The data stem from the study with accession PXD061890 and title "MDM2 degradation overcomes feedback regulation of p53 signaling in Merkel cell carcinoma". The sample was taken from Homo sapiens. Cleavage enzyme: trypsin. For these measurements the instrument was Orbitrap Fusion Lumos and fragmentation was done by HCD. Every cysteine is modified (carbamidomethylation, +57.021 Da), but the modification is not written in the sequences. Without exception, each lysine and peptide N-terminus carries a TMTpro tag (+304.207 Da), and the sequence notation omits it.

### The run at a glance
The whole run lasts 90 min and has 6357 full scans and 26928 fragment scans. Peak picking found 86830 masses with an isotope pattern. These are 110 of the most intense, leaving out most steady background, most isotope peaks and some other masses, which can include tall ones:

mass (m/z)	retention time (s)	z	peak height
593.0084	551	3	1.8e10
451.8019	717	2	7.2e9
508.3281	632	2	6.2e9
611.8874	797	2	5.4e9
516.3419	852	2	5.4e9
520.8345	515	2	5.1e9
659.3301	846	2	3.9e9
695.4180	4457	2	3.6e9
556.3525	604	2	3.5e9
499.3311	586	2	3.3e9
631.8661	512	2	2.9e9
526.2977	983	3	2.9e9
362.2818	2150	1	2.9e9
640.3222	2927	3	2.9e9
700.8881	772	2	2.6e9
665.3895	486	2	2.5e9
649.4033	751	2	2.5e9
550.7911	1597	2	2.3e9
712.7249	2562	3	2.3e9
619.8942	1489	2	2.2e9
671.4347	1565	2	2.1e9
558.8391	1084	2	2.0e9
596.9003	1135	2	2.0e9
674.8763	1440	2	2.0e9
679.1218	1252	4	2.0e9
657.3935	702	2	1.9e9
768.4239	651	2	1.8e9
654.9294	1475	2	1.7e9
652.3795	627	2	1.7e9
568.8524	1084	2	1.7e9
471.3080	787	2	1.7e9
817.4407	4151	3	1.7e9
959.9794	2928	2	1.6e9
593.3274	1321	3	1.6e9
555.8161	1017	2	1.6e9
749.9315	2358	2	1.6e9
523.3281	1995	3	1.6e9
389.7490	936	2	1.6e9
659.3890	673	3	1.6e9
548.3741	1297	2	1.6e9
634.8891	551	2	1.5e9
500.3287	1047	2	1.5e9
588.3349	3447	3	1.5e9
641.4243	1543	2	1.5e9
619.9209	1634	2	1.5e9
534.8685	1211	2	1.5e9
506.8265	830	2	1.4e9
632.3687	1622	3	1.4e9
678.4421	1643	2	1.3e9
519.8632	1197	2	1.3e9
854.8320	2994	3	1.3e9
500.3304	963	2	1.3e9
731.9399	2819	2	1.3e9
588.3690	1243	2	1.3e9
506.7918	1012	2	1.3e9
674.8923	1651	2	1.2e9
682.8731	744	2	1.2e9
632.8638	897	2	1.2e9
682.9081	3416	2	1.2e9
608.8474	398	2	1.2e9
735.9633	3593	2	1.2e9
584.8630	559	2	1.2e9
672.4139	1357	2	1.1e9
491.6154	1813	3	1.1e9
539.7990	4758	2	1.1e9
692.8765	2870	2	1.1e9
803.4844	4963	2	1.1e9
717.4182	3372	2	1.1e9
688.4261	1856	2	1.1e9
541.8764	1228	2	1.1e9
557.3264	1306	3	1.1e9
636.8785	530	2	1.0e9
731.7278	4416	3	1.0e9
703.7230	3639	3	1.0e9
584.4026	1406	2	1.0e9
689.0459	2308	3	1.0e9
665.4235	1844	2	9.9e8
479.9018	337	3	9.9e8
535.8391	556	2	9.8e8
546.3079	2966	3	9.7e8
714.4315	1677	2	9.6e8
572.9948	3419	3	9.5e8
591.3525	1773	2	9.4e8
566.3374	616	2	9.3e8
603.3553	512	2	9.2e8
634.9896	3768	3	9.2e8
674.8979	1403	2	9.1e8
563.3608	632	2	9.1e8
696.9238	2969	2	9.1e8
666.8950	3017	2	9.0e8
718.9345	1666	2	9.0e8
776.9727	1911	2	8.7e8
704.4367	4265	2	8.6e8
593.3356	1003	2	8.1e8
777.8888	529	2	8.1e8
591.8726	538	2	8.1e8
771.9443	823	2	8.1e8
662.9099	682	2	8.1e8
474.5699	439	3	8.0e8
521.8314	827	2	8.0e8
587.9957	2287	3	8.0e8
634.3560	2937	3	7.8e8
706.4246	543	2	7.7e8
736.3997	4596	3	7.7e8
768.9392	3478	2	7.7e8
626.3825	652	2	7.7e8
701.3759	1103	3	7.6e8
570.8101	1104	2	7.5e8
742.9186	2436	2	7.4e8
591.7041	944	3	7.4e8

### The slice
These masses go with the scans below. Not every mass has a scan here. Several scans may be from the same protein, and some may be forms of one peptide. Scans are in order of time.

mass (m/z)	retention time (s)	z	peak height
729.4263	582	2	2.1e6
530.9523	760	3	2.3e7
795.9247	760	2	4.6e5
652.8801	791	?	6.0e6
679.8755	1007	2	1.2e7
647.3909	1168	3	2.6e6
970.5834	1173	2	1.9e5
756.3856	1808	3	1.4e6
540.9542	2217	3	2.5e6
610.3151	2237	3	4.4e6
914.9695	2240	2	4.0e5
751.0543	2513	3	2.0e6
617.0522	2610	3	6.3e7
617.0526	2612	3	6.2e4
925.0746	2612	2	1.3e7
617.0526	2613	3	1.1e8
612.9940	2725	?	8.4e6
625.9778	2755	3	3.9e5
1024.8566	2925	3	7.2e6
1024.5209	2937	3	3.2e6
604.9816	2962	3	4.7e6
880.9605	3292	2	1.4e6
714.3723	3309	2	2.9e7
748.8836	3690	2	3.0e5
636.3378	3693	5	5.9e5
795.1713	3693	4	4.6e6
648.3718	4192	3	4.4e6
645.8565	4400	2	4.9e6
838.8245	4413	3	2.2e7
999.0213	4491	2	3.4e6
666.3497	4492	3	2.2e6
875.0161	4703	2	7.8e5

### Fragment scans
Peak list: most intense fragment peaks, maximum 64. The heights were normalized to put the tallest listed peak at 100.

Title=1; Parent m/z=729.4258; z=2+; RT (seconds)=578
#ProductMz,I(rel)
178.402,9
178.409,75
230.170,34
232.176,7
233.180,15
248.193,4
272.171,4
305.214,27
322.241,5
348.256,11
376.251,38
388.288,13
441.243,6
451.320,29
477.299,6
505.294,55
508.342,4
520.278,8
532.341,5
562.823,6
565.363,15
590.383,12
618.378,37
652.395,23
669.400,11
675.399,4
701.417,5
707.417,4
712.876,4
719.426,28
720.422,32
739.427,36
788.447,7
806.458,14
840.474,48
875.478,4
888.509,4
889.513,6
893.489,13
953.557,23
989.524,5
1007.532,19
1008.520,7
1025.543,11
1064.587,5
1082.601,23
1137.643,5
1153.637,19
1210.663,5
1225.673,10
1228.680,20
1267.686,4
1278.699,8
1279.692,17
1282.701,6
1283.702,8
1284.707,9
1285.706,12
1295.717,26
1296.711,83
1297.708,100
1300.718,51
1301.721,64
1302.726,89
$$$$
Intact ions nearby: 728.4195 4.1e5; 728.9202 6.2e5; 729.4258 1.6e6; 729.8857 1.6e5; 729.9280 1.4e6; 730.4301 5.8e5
Ions assigned:
  451.320 y1 +K
  565.363 y2 +N
  652.395 y3 +S
  739.427 y4 +S
  840.474 y5 +T
  953.557 y6 +I
  1082.601 y7 +E
  376.251 b1 +A
  505.294 b2 +E
  618.378 b3 +I
  719.426 b4 +T
  806.458 b5 +S
  893.489 b6 +S
  1007.532 b7 +N
  1064.587 y7-H2O
  701.417 b4-H2O
  788.447 b5-H2O
  875.478 b6-H2O
  989.524 b7-H2O
  348.256 a1
  477.299 a2
  590.383 a3
  720.422 precursor-H2O 2+
  305.214 tag ion
Assignment: AEITSSNK, near certain

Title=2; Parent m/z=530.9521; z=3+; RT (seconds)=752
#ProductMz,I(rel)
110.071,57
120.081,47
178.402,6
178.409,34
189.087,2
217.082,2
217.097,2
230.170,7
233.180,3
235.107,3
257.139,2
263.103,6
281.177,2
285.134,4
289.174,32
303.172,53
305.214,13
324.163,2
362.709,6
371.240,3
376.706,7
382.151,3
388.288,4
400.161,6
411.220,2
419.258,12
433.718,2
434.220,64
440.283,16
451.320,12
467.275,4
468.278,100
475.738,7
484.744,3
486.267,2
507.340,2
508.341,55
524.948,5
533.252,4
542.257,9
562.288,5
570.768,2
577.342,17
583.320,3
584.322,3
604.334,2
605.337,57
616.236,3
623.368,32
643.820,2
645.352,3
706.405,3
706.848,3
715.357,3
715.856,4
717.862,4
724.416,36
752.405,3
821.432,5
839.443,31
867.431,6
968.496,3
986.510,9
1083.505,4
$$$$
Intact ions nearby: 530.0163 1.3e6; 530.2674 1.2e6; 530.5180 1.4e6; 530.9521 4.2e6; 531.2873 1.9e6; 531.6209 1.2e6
Ions assigned:
  451.320 y1 +K
  508.341 y2 +G
  623.368 y3 +D
  724.416 y4 +T
  362.709 y4 2+
  839.443 y5 +D
  986.510 y6 +F
  562.288 y7 2+ +H
  468.278 b1 +Y
  605.337 b2 +H
  303.172 b2 2+
  752.405 b3 +F
  376.706 b3 2+
  867.431 b4 +D
  434.220 b4 2+
  484.744 b5 2+ +T
  1083.505 b6 +D
  542.257 b6 2+
  570.768 b7 2+ +G
  706.405 y4-H2O
  821.432 y5-H2O
  411.220 y5-H2O 2+
  475.738 b5-H2O 2+
  533.252 b6-H2O 2+
  440.283 a1
  577.342 a2
  524.948 precursor-H2O 3+
  189.087 DT-CO internal
  217.082 DT internal
  235.107 FD-CO internal
  257.139 HF-CO internal
  263.103 FD internal
  285.134 HF internal
  400.161 HFD internal
  110.071 H immonium
  120.081 F immonium
  305.214 tag ion
Assignment: YHFDTDGK, near certain

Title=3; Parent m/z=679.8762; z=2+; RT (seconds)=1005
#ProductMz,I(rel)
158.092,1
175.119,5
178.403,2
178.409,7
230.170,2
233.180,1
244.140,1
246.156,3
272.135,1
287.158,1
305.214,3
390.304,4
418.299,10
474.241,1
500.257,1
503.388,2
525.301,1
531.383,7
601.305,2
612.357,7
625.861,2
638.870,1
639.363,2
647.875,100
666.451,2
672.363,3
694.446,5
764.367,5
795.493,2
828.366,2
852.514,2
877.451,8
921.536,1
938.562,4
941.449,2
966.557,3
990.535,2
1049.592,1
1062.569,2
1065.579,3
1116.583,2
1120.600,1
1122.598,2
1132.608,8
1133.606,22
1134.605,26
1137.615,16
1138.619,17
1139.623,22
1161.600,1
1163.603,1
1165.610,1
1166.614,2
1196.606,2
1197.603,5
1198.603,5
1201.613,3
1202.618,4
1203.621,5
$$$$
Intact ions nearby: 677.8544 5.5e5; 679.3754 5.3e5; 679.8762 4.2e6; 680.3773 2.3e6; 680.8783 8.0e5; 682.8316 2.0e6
Ions assigned:
  175.119 y1 +R
  246.156 y2 +A
  828.366 y7
  941.449 y8 +I
  418.299 b1 +L
  531.383 b2 +I
  694.446 b3 +Y
  795.493 b4 +T
  852.514 b5 +G
  966.557 b6 +N
  158.092 y1-NH3
  500.257 y5-CH4SO
  601.305 y6-CH4SO
  764.367 y7-CH4SO
  877.451 y8-CH4SO
  1049.592 b7-CH4SO
  1166.614 b8-H2O
  390.304 a1
  503.388 a2
  666.451 a3
  938.562 a6
  647.875 precursor-CH4SO 2+
  305.214 tag ion
Assignment: LIYTGNM[+15.9949]AR, very likely

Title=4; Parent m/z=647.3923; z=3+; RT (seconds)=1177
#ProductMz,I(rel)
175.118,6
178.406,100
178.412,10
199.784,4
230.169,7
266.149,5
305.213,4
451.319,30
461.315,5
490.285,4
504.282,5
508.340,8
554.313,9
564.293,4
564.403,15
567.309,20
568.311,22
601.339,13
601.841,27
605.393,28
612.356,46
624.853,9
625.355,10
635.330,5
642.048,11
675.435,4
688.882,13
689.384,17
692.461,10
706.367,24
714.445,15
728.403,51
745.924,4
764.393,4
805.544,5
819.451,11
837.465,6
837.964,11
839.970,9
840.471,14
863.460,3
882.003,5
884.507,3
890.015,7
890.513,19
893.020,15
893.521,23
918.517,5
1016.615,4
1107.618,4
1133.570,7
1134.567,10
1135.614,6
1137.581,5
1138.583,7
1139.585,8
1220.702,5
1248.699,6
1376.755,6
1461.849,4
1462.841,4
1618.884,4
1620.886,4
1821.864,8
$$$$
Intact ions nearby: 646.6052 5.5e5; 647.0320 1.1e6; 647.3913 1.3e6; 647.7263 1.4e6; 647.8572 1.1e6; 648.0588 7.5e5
Ions assigned:
  451.319 y1 +K
  564.403 y2 +I
  692.461 y3 +Q
  805.544 y4 +I
  461.315 b1 +R
  504.282 b6 2+
  1135.614 b7 +Q
  568.311 b7 2+
  1248.699 b8 +I
  624.853 b8 2+
  1376.755 b9 +Q
  688.882 b9 2+
  675.435 y3-NH3
  918.517 b5-H2O
  1107.618 a7
  1220.702 a8
  305.213 tag ion
  625.355 b8 2+ M+1
  689.384 b9 2+ M+1
Assignment: RPYTNAQIQIK, near certain

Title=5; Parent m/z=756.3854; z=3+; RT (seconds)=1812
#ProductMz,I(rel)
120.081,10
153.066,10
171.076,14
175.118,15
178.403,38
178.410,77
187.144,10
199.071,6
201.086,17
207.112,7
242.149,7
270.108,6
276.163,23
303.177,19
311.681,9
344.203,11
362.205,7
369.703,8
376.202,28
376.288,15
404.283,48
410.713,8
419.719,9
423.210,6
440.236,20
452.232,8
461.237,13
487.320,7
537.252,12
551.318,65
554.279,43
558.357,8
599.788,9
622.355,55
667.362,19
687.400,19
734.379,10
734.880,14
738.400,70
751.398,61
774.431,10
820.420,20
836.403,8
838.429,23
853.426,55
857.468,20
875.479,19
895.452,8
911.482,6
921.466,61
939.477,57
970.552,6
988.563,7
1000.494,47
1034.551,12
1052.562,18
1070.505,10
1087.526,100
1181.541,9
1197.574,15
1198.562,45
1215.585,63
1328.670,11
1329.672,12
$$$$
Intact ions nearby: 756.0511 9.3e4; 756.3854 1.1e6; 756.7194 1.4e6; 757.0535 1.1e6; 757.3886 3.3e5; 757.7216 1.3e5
Ions assigned:
  175.118 y1 +R
  303.177 y2 +Q
  440.236 y3 +H
  554.279 y4 +N
  667.362 y5 +I
  738.400 y6 +A
  369.703 y6 2+
  853.426 y7 +D
  1000.494 y8 +F
  1087.526 y9 +S
  1215.585 y10 +Q
  1328.670 y11 +I
  404.283 b1 +V
  551.318 b2 +M[+15.9949]
  622.355 b3 +A
  751.398 b4 +E
  838.429 b5 +S
  939.477 b6 +T
  1052.562 b7 +I
  423.210 y3-NH3
  537.252 y4-NH3
  836.403 y7-NH3
  1070.505 y9-NH3
  1197.574 y10-H2O
  1198.562 y10-NH3
  599.788 y10-NH3 2+
  487.320 b2-CH4SO
  558.357 b3-CH4SO
  687.400 b4-CH4SO
  774.431 b5-CH4SO
  820.420 b5-H2O
  875.479 b6-CH4SO
  921.466 b6-H2O
  988.563 b7-CH4SO
  1034.551 b7-H2O
  376.288 a1
  911.482 a6
  201.086 AE internal
  242.149 IQ internal
  120.081 F immonium
  1329.672 y11 M+1
Assignment: VM[+15.9949]AESTIQSFDAINHQR, near certain

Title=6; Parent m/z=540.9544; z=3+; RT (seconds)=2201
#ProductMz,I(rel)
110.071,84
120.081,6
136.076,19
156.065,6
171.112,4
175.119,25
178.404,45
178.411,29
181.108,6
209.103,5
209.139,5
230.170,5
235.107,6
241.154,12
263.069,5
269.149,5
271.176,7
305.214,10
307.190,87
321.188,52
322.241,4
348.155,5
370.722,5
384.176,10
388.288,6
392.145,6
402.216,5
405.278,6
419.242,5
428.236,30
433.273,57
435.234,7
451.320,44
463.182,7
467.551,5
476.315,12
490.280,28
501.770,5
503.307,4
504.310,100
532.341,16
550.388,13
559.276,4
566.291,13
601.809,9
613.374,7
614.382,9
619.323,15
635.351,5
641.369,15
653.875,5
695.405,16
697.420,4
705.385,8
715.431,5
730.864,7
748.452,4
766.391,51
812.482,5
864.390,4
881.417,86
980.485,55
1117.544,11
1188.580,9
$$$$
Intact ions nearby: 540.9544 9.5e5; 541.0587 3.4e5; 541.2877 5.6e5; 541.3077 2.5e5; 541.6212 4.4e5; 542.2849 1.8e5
Ions assigned:
  175.119 y1 +R
  419.242 y3 +ML
  490.280 y4 +A
  619.323 y5 +E
  766.391 y6 +F
  881.417 y7 +D
  980.485 y8 +V
  1117.544 y9 +H
  559.276 y9 2+
  1188.580 y10 +A
  433.273 b1 +Q
  504.310 b2 +A
  641.369 b3 +H
  321.188 b3 2+
  370.722 b4 2+ +V
  428.236 b5 2+ +D
  501.770 b6 2+ +F
  566.291 b7 2+ +E
  601.809 b8 2+ +A
  271.176 y2-NH3
  402.216 y3-NH3
  864.390 y7-NH3
  405.278 a1
  476.315 a2
  613.374 a3
  181.108 AH-CO internal
  209.103 AH internal
  348.155 FEA internal
  392.145 DFE internal
  463.182 DFEA internal
  110.071 H immonium
  120.081 F immonium
  305.214 tag ion
Assignment: QAHVDFEAMLR, near certain

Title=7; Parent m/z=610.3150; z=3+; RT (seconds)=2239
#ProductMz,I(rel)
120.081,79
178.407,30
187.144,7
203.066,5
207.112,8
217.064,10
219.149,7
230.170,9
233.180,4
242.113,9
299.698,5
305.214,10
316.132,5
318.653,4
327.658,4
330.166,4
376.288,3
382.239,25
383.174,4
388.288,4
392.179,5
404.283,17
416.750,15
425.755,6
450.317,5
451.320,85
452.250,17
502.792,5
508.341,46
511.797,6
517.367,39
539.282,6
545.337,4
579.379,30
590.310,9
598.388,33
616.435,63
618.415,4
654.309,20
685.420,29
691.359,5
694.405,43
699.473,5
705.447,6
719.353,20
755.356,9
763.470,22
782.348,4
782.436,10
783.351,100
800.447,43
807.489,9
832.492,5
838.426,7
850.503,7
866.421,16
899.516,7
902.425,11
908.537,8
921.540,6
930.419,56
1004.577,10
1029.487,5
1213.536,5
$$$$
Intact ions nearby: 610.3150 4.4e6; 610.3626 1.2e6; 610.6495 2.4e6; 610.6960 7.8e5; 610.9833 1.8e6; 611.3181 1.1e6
Ions assigned:
  451.320 y1 +K
  598.388 y2 +F
  299.698 y2 2+
  685.420 y3 +S
  800.447 y4 +D
  899.516 y5 +V
  452.250 b1 +M[+15.9949]
  539.282 b2 +S
  654.309 b3 +D
  783.351 b4 +E
  930.419 b5 +F
  1029.487 b6 +V
  782.436 y4-H2O
  590.310 b3-CH4SO
  719.353 b4-CH4SO
  866.421 b5-CH4SO
  1213.536 b8-H2O
  755.356 a4
  902.425 a5
  203.066 SD internal
  120.081 F immonium
  305.214 tag ion
Assignment: M[+15.9949]SDEFVDSFK, near certain

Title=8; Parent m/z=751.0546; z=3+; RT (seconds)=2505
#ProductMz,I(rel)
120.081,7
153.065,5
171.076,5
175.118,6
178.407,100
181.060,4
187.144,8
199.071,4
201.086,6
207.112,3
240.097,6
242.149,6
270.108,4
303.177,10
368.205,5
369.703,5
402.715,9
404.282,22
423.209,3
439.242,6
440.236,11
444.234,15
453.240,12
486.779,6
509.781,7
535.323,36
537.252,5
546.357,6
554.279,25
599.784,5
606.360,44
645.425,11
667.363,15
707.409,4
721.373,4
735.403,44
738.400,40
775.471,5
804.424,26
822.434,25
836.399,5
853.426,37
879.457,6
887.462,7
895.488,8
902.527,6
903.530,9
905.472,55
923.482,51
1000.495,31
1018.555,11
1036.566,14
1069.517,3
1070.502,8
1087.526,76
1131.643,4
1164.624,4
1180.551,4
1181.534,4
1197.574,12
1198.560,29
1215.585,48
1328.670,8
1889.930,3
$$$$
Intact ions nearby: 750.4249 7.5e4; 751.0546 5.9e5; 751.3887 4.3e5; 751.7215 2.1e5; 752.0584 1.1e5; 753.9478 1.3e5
Compared with scan 5, the neutral mass is about 15.99 Da lighter. Shared peaks include scan 5's y5, y6, y6 2+, y7, y8, y9, y10 and y11. Shifted by that mass: that scan's b2 to 535.323, b3 to 606.360, b4 to 735.403, b5 to 822.434, b6 to 923.482.
Ions assigned:
  175.118 y1 +R
  303.177 y2 +Q
  440.236 y3 +H
  554.279 y4 +N
  667.363 y5 +I
  738.400 y6 +A
  369.703 y6 2+
  853.426 y7 +D
  1000.495 y8 +F
  1087.526 y9 +S
  1215.585 y10 +Q
  1328.670 y11 +I
  404.282 b1 +V
  535.323 b2 +M
  606.360 b3 +A
  735.403 b4 +E
  822.434 b5 +S
  923.482 b6 +T
  1036.566 b7 +I
  1164.624 b8 +Q
  423.209 y3-NH3
  537.252 y4-NH3
  721.373 y6-NH3
  836.399 y7-NH3
  1069.517 y9-H2O
  1070.502 y9-NH3
  1197.574 y10-H2O
  1198.560 y10-NH3
  599.784 y10-NH3 2+
  804.424 b5-H2O
  905.472 b6-H2O
  1018.555 b7-H2O
  707.409 a4
  895.488 a6
  201.086 AE internal
  242.149 IQ internal
  120.081 F immonium
Assignment: VMAESTIQSFDAINHQR, near certain

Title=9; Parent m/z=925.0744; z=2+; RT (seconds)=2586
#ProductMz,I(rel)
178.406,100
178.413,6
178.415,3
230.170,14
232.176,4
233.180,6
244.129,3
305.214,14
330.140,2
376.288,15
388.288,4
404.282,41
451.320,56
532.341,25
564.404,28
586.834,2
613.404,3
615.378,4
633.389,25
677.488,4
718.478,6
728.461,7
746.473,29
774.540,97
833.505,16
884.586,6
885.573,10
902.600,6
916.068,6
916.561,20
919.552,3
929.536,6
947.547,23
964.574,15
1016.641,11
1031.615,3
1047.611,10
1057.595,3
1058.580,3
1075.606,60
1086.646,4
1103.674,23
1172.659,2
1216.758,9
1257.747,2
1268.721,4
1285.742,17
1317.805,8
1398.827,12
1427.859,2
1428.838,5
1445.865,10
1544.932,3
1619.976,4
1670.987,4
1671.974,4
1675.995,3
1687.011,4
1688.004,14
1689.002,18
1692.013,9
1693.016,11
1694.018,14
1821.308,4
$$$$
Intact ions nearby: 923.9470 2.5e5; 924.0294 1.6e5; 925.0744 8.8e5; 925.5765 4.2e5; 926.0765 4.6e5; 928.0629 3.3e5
Ions assigned:
  451.320 y1 +K
  564.404 y2 +L
  677.488 y3 +L
  774.540 y4 +P
  902.600 y5 +Q
  1016.641 y6 +N
  1103.674 y7 +S
  1216.758 y8 +L
  1317.805 y9 +T
  1445.865 y10 +Q
  404.282 b1 +V
  532.341 b2 +Q
  633.389 b3 +T
  746.473 b4 +L
  833.505 b5 +S
  947.547 b6 +N
  1075.606 b7 +Q
  1172.659 b8 +P
  1285.742 b9 +L
  1398.827 b10 +L
  885.573 y5-NH3
  1086.646 y7-NH3
  1427.859 y10-H2O
  1428.838 y10-NH3
  615.378 b3-H2O
  728.461 b4-H2O
  929.536 b6-H2O
  1057.595 b7-H2O
  1058.580 b7-NH3
  1268.721 b9-NH3
  376.288 a1
  718.478 a4
  919.552 a6
  1047.611 a7
  1257.747 a9
  916.068 precursor-H2O 2+
  916.561 precursor-NH3 2+
  330.140 SNQ internal
  305.214 tag ion
Assignment: VQTLSNQPLLK, near certain

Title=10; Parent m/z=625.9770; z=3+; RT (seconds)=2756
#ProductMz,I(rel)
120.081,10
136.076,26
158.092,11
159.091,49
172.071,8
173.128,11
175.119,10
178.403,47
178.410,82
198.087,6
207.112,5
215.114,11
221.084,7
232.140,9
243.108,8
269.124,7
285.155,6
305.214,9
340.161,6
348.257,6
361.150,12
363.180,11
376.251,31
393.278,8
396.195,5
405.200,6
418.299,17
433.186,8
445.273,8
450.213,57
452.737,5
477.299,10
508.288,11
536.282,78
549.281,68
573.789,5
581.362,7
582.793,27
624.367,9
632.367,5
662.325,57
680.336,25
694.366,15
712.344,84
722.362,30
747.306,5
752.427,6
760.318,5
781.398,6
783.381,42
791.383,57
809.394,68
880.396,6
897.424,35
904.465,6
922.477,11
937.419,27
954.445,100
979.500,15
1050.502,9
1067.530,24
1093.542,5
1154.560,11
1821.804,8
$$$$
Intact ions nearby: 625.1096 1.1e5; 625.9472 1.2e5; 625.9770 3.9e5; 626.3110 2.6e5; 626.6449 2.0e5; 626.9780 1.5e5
Ions assigned:
  175.119 y1 +R
  232.140 y2 +G
  363.180 y3 +M
  450.213 y4 +S
  549.281 y5 +V
  712.344 y6 +Y
  783.381 y7 +A
  897.424 y8 +N
  954.445 y9 +G
  1067.530 y10 +L
  1154.560 y11 +S
  376.251 b1 +A
  536.282 b2 +C
  722.362 b3 +W
  809.394 b4 +S
  922.477 b5 +L
  979.500 b6 +G
  1093.542 b7 +N
  158.092 y1-NH3
  215.114 y2-NH3
  433.186 y4-NH3
  880.396 y8-NH3
  937.419 y9-NH3
  1050.502 y10-NH3
  791.383 b4-H2O
  904.465 b5-H2O
  348.257 a1
  508.288 a2
  694.366 a3
  781.398 a4
  172.071 GN internal
  243.108 GNA internal
  285.155 LGN internal
  136.076 Y immonium
  159.091 W immonium
  305.214 tag ion
Assignment: ACWSLGNAYVSMGR, near certain

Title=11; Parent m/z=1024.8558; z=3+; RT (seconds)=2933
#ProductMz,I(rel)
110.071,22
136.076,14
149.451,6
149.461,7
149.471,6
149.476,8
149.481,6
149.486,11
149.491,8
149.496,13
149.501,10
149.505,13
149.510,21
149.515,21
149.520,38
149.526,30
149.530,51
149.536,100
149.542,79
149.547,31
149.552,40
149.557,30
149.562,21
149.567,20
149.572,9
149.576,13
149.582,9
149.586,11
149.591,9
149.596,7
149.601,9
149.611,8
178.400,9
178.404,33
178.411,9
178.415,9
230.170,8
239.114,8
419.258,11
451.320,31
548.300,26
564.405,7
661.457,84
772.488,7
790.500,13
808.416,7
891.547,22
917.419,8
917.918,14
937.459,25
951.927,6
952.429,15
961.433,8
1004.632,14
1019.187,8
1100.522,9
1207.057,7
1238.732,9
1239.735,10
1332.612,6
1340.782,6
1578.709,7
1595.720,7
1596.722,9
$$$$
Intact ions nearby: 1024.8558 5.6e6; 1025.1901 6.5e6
Ions assigned:
  451.320 y1 +K
  564.405 y2 +L
  661.457 y3 +P
  790.500 y4 +E
  891.547 y5 +T
  1004.632 y6 +L
  1238.732 y8 +SF
  419.258 b1 +N
  548.300 b2 +E
  808.416 b4 +PY
  937.459 b5 +E
  1100.522 b6 +Y
  1595.720 b11
  917.419 b13 2+ +HT
  772.488 y4-H2O
  951.927 b14-H2O 2+
  110.071 H immonium
  136.076 Y immonium
  917.918 b13 2+ M+1
  952.429 b14-H2O 2+ M+1
  1239.735 y8 M+1
  1596.722 b11 M+1
Assignment: NEPYEYGSSYTHTSFLTEPLK with an M+1 precursor, near certain

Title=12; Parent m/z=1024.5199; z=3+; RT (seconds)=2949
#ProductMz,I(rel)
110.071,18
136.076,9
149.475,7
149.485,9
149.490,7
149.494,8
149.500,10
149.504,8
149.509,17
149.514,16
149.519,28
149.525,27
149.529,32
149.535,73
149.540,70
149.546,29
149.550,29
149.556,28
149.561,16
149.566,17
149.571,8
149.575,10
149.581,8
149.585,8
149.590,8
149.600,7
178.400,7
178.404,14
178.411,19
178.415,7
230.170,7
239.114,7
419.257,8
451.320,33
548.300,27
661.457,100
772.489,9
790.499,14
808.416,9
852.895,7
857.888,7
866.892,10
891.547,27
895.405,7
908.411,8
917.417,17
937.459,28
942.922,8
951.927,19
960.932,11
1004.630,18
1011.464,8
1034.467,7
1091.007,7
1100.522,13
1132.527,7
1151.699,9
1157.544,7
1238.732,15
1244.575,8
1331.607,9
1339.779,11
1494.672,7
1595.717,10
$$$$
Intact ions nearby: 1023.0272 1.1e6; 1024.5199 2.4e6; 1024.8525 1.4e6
Ions assigned:
  451.320 y1 +K
  661.457 y3 +PL
  790.499 y4 +E
  891.547 y5 +T
  1004.630 y6 +L
  1151.699 y7 +F
  1238.732 y8 +S
  1339.779 y9 +T
  419.257 b1 +N
  548.300 b2 +E
  808.416 b4 +PY
  937.459 b5 +E
  1100.522 b6 +Y
  1157.544 b7 +G
  1244.575 b8 +S
  1331.607 b9 +S
  1494.672 b10 +Y
  1595.717 b11 +T
  866.892 b12 2+ +H
  917.417 b13 2+ +T
  960.932 b14 2+ +S
  1034.467 b15 2+ +F
  1091.007 b16 2+ +L
  772.489 y4-H2O
  857.888 b12-H2O 2+
  908.411 b13-H2O 2+
  951.927 b14-H2O 2+
  1132.527 b17-H2O 2+
  239.114 TH internal
  110.071 H immonium
  136.076 Y immonium
Assignment: NEPYEYGSSYTHTSFLTEPLK, near certain

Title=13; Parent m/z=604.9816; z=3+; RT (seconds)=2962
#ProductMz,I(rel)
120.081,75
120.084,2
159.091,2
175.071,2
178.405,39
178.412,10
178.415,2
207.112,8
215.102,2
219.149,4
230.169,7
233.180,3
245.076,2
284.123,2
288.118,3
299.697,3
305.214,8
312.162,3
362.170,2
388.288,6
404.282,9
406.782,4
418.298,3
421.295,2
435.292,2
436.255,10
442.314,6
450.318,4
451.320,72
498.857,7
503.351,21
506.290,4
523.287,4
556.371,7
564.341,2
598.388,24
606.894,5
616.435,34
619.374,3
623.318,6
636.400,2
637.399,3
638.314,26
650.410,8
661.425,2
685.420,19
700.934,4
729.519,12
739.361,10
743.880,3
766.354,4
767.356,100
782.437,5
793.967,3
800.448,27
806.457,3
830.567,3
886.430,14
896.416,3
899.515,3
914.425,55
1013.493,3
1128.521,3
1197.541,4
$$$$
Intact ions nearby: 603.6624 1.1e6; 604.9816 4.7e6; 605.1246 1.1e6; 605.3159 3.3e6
Compared with scan 7, this peptide measures about 16.00 Da lighter. The peaks in common include scan 7's y1, y2, y2 2+, y3, y4 and y5. Moved by the same mass: scan 7's b1 to 436.255, b2 to 523.287, b3 to 638.314, b4 to 767.356, b5 to 914.425.
Ions assigned:
  451.320 y1 +K
  598.388 y2 +F
  299.697 y2 2+
  685.420 y3 +S
  800.448 y4 +D
  899.515 y5 +V
  436.255 b1 +M
  523.287 b2 +S
  638.314 b3 +D
  767.356 b4 +E
  914.425 b5 +F
  1013.493 b6 +V
  1128.521 b7 +D
  782.437 y4-H2O
  896.416 b5-H2O
  1197.541 b8-H2O
  739.361 a4
  886.430 a5
  215.102 VD internal
  245.076 DE internal
  362.170 FVD internal
  120.081 F immonium
  305.214 tag ion
Assignment: MSDEFVDSFK, near certain

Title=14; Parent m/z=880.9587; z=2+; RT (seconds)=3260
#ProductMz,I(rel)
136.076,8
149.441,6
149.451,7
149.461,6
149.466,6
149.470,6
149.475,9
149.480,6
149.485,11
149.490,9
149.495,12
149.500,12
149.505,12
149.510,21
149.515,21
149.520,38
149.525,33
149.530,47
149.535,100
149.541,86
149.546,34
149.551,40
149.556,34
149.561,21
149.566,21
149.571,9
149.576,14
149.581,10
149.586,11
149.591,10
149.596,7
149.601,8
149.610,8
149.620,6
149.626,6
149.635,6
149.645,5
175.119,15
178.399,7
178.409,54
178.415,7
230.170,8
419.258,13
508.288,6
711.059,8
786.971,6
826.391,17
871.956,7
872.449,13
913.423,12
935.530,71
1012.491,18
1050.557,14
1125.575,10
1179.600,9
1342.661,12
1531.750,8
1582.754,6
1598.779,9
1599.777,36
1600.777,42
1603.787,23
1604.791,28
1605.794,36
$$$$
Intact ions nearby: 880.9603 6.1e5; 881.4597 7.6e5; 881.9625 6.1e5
Ions assigned:
  175.119 y1 +R
  508.288 y4 +SVF
  935.530 y8
  1050.557 y9 +D
  1179.600 y10 +E
  1342.661 y11 +Y
  419.258 b1 +N
  826.391 b4 +YED
  913.423 b5 +S
  1012.491 b6 +V
  1125.575 b7 +I
  871.956 precursor-H2O 2+
  872.449 precursor-NH3 2+
  136.076 Y immonium
Assignment: NYEDSVIQSVFR, near certain

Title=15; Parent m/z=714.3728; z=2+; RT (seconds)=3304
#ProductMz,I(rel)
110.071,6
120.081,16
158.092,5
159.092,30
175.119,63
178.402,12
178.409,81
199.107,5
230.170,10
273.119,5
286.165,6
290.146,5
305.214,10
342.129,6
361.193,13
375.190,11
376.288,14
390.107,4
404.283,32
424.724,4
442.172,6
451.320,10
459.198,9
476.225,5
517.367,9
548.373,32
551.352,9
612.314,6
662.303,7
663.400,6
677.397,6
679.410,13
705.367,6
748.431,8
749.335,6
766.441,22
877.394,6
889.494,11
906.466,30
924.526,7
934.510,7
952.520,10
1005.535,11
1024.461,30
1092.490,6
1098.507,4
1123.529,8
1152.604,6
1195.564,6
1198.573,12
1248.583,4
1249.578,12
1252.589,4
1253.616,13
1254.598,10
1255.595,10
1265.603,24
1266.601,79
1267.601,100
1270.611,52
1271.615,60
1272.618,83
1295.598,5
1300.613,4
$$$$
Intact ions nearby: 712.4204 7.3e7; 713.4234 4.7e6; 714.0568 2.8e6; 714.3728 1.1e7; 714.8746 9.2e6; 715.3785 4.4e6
Ions assigned:
  175.119 y1 +R
  290.146 y2 +D
  476.225 y3 +W
  662.303 y4 +W
  749.335 y5 +S
  877.394 y6 +Q
  1024.461 y7 +F
  404.283 b1 +V
  551.352 b2 +F
  679.410 b3 +Q
  766.441 b4 +S
  952.520 b5 +W
  1253.616 b7 +WD
  158.092 y1-NH3
  273.119 y2-NH3
  459.198 y3-NH3
  748.431 b4-H2O
  934.510 b5-H2O
  376.288 a1
  924.526 a5
  705.367 precursor-H2O 2+
  120.081 F immonium
  159.092 W immonium
  305.214 tag ion
Assignment: VFQSWWDR, near certain

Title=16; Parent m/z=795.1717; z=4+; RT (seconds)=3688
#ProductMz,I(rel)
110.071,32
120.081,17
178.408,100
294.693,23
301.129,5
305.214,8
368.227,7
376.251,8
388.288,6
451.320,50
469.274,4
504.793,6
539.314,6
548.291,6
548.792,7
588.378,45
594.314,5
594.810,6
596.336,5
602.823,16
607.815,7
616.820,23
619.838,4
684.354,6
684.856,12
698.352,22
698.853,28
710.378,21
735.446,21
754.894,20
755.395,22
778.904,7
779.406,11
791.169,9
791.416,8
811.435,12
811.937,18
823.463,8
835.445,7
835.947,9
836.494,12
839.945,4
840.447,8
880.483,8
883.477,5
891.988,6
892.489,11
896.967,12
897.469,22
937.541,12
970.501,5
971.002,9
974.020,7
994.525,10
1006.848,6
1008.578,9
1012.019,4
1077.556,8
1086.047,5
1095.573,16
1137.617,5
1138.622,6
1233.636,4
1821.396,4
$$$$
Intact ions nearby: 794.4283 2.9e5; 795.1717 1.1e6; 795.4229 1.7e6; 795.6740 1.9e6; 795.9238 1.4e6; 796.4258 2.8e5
Ions assigned:
  451.320 y1 +K
  588.378 y2 +H
  294.693 y2 2+
  735.446 y3 +F
  368.227 y3 2+
  836.494 y4 +T
  937.541 y5 +T
  469.274 y5 2+
  1008.578 y6 +A
  504.793 y6 2+
  1137.617 y7 +E
  619.838 y8 2+ +T
  778.904 y11 2+ +GNF
  835.445 y12 2+ +L
  891.988 y13 2+ +L
  376.251 b1 +A
  539.314 b2 +Y
  596.336 b3 +G
  710.378 b4 +N
  823.463 b5 +L
  880.483 b6 +G
  994.525 b7 +N
  1095.573 b8 +T
  616.820 b9 2+ +H
  698.352 b10 2+ +Y
  754.894 b11 2+ +L
  811.435 b12 2+ +L
  839.945 b13 2+ +G
  896.967 b14 2+ +N
  970.501 b15 2+ +F
  684.856 y9-NH3 2+
  883.477 y13-NH3 2+
  1077.556 b8-H2O
  607.815 b9-H2O 2+
  1012.019 b16-H2O 2+
  301.129 HY internal
  110.071 H immonium
  120.081 F immonium
  305.214 tag ion
  698.853 b10 2+ M+1
  755.395 b11 2+ M+1
  779.406 y11 2+ M+1
  811.937 b12 2+ M+1
  835.947 y12 2+ M+1
  892.489 y13 2+ M+1
  897.469 b14 2+ M+1
  971.002 b15 2+ M+1
  1138.622 y7 M+1
Assignment: AYGNLGNTHYLLGNFTEATTFHK, near certain

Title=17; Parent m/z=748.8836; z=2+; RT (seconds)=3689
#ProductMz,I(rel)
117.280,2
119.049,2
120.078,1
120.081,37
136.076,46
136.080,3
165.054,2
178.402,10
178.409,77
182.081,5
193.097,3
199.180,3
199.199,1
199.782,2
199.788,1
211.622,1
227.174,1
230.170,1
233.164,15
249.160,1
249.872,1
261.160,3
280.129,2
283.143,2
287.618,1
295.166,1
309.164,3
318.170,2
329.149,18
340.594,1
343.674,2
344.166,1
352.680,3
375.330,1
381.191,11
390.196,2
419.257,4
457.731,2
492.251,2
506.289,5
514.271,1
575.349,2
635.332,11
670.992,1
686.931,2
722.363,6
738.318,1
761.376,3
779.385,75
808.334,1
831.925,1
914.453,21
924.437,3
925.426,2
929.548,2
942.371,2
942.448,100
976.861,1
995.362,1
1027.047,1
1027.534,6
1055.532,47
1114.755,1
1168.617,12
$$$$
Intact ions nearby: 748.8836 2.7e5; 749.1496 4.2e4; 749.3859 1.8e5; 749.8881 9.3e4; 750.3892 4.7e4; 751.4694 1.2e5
Ions assigned:
  182.081 y1 +Y
  329.149 y2 +F
  419.257 b1 +N
  506.289 b2 +S
  635.332 b3 +E
  722.363 b4 +S
  779.385 b5 +G
  942.448 b6 +Y
  1055.532 b7 +I
  1168.617 b8 +L
  761.376 b5-H2O
  924.437 b6-H2O
  925.426 b6-NH3
  914.453 a6
  1027.534 a7
  199.180 IL-CO internal
  227.174 IL internal
  233.164 LF-CO internal
  261.160 LF internal
  120.081 F immonium
  136.076 Y immonium
Assignment: NSESGYILFY, near certain

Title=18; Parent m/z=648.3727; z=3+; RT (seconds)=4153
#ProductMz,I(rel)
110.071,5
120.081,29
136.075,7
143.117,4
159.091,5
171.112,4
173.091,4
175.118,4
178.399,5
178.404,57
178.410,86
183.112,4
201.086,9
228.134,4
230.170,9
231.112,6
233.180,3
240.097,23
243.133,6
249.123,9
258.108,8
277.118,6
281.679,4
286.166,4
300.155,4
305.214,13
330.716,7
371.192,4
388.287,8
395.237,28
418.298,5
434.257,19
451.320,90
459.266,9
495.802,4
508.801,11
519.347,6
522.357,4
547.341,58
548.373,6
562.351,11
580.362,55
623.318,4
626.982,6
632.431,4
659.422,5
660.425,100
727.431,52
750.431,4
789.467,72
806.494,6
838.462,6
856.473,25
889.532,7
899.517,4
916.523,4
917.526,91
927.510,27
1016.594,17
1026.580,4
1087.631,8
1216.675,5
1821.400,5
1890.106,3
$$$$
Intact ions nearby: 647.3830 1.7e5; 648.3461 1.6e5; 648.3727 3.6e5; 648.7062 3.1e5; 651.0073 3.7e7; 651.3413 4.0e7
Ions assigned:
  451.320 y1 +K
  580.362 y2 +E
  727.431 y3 +F
  856.473 y4 +E
  927.510 y5 +A
  1026.580 y6 +V
  434.257 b1 +E
  547.341 b2 +L
  660.425 b3 +L
  789.467 b4 +E
  917.526 b5 +Q
  1016.594 b6 +V
  1087.631 b7 +A
  1216.675 b8 +E
  562.351 y2-H2O
  281.679 y2-H2O 2+
  838.462 y4-H2O
  899.517 b5-H2O
  519.347 a2
  632.431 a3
  889.532 a5
  143.117 VA-CO internal
  171.112 VA internal
  173.091 AE-CO internal
  201.086 AE internal
  228.134 QV internal
  240.097 EQ-H2O internal
  243.133 LE internal
  249.123 EF-CO internal
  258.108 EQ internal
  277.118 EF internal
  300.155 VAE internal
  371.192 LEQ internal
  120.081 F immonium
  305.214 tag ion
Assignment: ELLEQVAEFEK, near certain

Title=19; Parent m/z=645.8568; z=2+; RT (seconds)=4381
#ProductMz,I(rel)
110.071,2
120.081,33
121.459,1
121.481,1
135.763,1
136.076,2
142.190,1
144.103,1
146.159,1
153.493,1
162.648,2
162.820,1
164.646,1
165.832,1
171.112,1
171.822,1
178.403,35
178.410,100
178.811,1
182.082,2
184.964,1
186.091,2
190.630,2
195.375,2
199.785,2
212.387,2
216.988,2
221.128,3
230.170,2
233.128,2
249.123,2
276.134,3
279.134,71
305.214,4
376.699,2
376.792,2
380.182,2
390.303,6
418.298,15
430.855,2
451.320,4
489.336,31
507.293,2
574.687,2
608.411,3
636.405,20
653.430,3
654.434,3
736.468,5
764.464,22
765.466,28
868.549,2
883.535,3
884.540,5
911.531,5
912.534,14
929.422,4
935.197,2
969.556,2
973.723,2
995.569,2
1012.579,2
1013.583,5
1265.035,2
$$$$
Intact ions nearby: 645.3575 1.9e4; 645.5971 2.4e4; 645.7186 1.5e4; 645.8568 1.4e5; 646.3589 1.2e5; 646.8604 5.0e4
Ions assigned:
  182.082 y1 +Y
  279.134 y2 +P
  380.182 y3 +T
  418.298 b1 +I
  489.336 b2 +A
  636.405 b3 +F
  764.464 b4 +Q
  911.531 b5 +F
  1012.579 b6 +T
  390.303 a1
  608.411 a3
  736.468 a4
  883.535 a5
  221.128 FT-CO internal
  249.123 FT internal
  276.134 FQ internal
  120.081 F immonium
  136.076 Y immonium
  305.214 tag ion
Assignment: IAFQFTPY, near certain

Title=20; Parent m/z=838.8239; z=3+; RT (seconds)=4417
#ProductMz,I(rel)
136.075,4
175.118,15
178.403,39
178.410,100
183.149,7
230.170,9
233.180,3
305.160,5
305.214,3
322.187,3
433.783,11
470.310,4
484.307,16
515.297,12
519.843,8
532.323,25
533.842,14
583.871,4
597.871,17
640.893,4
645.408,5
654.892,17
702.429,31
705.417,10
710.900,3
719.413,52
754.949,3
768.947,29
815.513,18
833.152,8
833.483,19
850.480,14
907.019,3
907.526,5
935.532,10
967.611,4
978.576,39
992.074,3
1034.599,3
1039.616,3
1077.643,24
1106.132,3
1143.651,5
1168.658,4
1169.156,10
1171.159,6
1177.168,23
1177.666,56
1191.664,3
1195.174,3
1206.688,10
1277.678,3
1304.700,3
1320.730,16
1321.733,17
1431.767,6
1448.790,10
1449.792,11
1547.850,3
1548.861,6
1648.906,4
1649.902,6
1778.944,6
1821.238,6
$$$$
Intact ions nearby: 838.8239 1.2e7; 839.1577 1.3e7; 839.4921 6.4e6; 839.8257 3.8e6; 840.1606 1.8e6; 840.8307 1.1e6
Ions assigned:
  175.118 y1 +R
  322.187 y2 +F
  532.323 y4 +PI
  645.408 y5 +L
  702.429 y6 +G
  815.513 y7 +L
  978.576 y8 +Y
  1077.643 y9 +V
  1206.688 y10 +E
  1320.730 y11 +N
  1448.790 y12 +Q
  1547.850 y13 +V
  1648.906 y14 +T
  433.783 b2 2+ +KE
  967.611 b3 +T
  484.307 b3 2+
  533.842 b4 2+ +V
  597.871 b5 2+ +Q
  654.892 b6 2+ +N
  719.413 b7 2+ +E
  768.947 b8 2+ +V
  850.480 b9 2+ +Y
  907.019 b10 2+ +L
  935.532 b11 2+ +G
  992.074 b12 2+ +L
  305.160 y2-NH3
  515.297 y4-NH3
  1431.767 y12-NH3
  710.900 b7-NH3 2+
  833.152 precursor-NH3 3+
  136.075 Y immonium
  305.214 tag ion
  833.483 precursor-NH3 3+ M+1
  907.526 b10 2+ M+1
  1321.733 y11 M+1
  1449.792 y12 M+1
  1649.902 y14 M+1
Assignment: KETVQNEVYLGLPIFR, near certain

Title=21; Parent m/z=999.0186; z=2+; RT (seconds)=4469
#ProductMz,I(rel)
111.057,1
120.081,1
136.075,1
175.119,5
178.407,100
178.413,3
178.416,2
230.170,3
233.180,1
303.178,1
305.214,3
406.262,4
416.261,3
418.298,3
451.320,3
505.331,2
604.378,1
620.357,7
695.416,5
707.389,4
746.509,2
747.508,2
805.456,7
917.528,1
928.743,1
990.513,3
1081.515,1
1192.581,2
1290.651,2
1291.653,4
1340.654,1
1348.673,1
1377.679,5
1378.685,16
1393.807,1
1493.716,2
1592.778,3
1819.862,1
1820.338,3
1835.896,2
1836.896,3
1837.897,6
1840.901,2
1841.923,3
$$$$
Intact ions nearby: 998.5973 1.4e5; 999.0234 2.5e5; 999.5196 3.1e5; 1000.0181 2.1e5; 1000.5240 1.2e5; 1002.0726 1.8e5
Ions assigned:
  175.119 y1 +R
  303.178 y2 +Q
  416.261 y3 +L
  805.456 y6 +FLE
  1290.651 y10
  1377.679 y11 +S
  406.262 b1 +T
  505.331 b2 +V
  620.357 b3 +D
  707.389 b4 +S
  917.528 b6 +PI
  1192.581 b8 +CD
  990.513 precursor-NH3 2+
  120.081 F immonium
  305.214 tag ion
Assignment: TVDSPICDFLELQR, near certain

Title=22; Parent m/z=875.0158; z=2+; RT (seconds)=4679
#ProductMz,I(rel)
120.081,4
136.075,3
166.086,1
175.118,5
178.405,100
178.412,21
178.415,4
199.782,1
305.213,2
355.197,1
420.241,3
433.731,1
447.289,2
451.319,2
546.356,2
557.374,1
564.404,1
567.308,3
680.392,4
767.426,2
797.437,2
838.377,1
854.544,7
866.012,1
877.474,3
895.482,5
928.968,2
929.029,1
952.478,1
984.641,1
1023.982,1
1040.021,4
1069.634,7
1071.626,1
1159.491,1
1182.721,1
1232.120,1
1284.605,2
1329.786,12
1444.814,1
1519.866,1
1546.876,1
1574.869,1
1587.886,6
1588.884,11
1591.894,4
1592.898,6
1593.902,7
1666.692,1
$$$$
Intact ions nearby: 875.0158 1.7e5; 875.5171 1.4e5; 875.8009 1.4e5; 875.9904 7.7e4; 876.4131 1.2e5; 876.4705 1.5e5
Ions assigned:
  175.118 y1 +R
  557.374 y5
  854.544 y8 +PSL
  1069.634 y10 +SQ
  1182.721 y11 +L
  1329.786 y12 +F
  420.241 b1 +D
  567.308 b2 +F
  680.392 b3 +L
  767.426 b4 +S
  895.482 b5 +Q
  877.474 b5-H2O
  866.012 precursor-H2O 2+
  355.197 PSLG internal
  120.081 F immonium
  305.213 tag ion
Assignment: DFLSQPSLGLLVR, near certain

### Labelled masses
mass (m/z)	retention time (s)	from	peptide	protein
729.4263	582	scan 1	AEITSSNK	LZTFL1
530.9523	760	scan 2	YHFDTDGK	PEG3
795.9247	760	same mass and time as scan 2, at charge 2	YHFDTDGK	PEG3
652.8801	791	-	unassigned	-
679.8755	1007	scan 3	LIYTGNM[+15.9949]AR	TMEM70
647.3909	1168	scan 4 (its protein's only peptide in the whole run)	RPYTNAQIQIK	CDC7 (rests on one peptide)
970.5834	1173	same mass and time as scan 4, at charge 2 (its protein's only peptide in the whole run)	RPYTNAQIQIK	CDC7 (rests on one peptide)
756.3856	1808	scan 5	VM[+15.9949]AESTIQSFDAINHQR	PEG3
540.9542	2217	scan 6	QAHVDFEAMLR	YJU2
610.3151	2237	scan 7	M[+15.9949]SDEFVDSFK	BAD
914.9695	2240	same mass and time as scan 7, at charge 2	M[+15.9949]SDEFVDSFK	BAD
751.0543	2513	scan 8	VMAESTIQSFDAINHQR	PEG3
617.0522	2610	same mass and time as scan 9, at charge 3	VQTLSNQPLLK	CCAR2
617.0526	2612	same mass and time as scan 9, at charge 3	VQTLSNQPLLK	CCAR2
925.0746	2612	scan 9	VQTLSNQPLLK	CCAR2
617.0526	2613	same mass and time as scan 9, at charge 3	VQTLSNQPLLK	CCAR2
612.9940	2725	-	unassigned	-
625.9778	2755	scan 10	ACWSLGNAYVSMGR	GPSM1
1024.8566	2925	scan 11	NEPYEYGSSYTHTSFLTEPLK with an M+1 precursor	PEG3
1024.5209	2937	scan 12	NEPYEYGSSYTHTSFLTEPLK	PEG3
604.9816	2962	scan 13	MSDEFVDSFK	BAD
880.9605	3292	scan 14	NYEDSVIQSVFR	PEG3
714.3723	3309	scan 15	VFQSWWDR	BAD
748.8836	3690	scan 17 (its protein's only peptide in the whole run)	NSESGYILFY	USP46 (or a close relative) (rests on one peptide)
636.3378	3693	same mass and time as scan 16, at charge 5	AYGNLGNTHYLLGNFTEATTFHK	GPSM1
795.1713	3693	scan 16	AYGNLGNTHYLLGNFTEATTFHK	GPSM1
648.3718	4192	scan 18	ELLEQVAEFEK	LZTFL1
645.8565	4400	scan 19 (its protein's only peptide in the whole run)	IAFQFTPY	PTDSS2 (rests on one peptide)
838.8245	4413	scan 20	KETVQNEVYLGLPIFR	YJU2
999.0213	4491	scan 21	TVDSPICDFLELQR	CCAR2
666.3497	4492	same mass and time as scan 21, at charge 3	TVDSPICDFLELQR	CCAR2
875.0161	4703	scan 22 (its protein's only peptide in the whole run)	DFLSQPSLGLLVR	TIAM1 (rests on one peptide)

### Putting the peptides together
- Scans 1 and 18: 2 peptides of Leucine zipper transcription factor-like protein 1 (LZTFL1, Q9NQ48). These scans cover residues 109-127 of its 299 residues.
- Scans 2, 5, 8, 11, 12 and 14: 4 peptides of Paternally-expressed gene 3 protein (PEG3, Q9GZU2). These scans cover residues 394-401, 801-817, 890-901 and 1306-1326 of its 1588 residues.
- Scans 6 and 20: 2 peptides of Splicing factor YJU2 (YJU2, Q9BW85). These scans cover residues 60-75 and 164-174 of its 323 residues.
- Scans 7, 13 and 15: 2 peptides of Bcl2-associated agonist of cell death (BAD, Q92934). These scans cover residues 117-126 and 150-157 of its 168 residues.
- Scans 9 and 21: 2 peptides of Cell cycle and apoptosis regulator protein 2 (CCAR2, Q8N163). These scans cover residues 113-123 and 232-245 of its 923 residues.
- Scans 10 and 16: 2 peptides of G-protein-signaling modulator 1 (GPSM1, Q86YR5). These scans cover residues 211-233 and 331-344 of its 675 residues.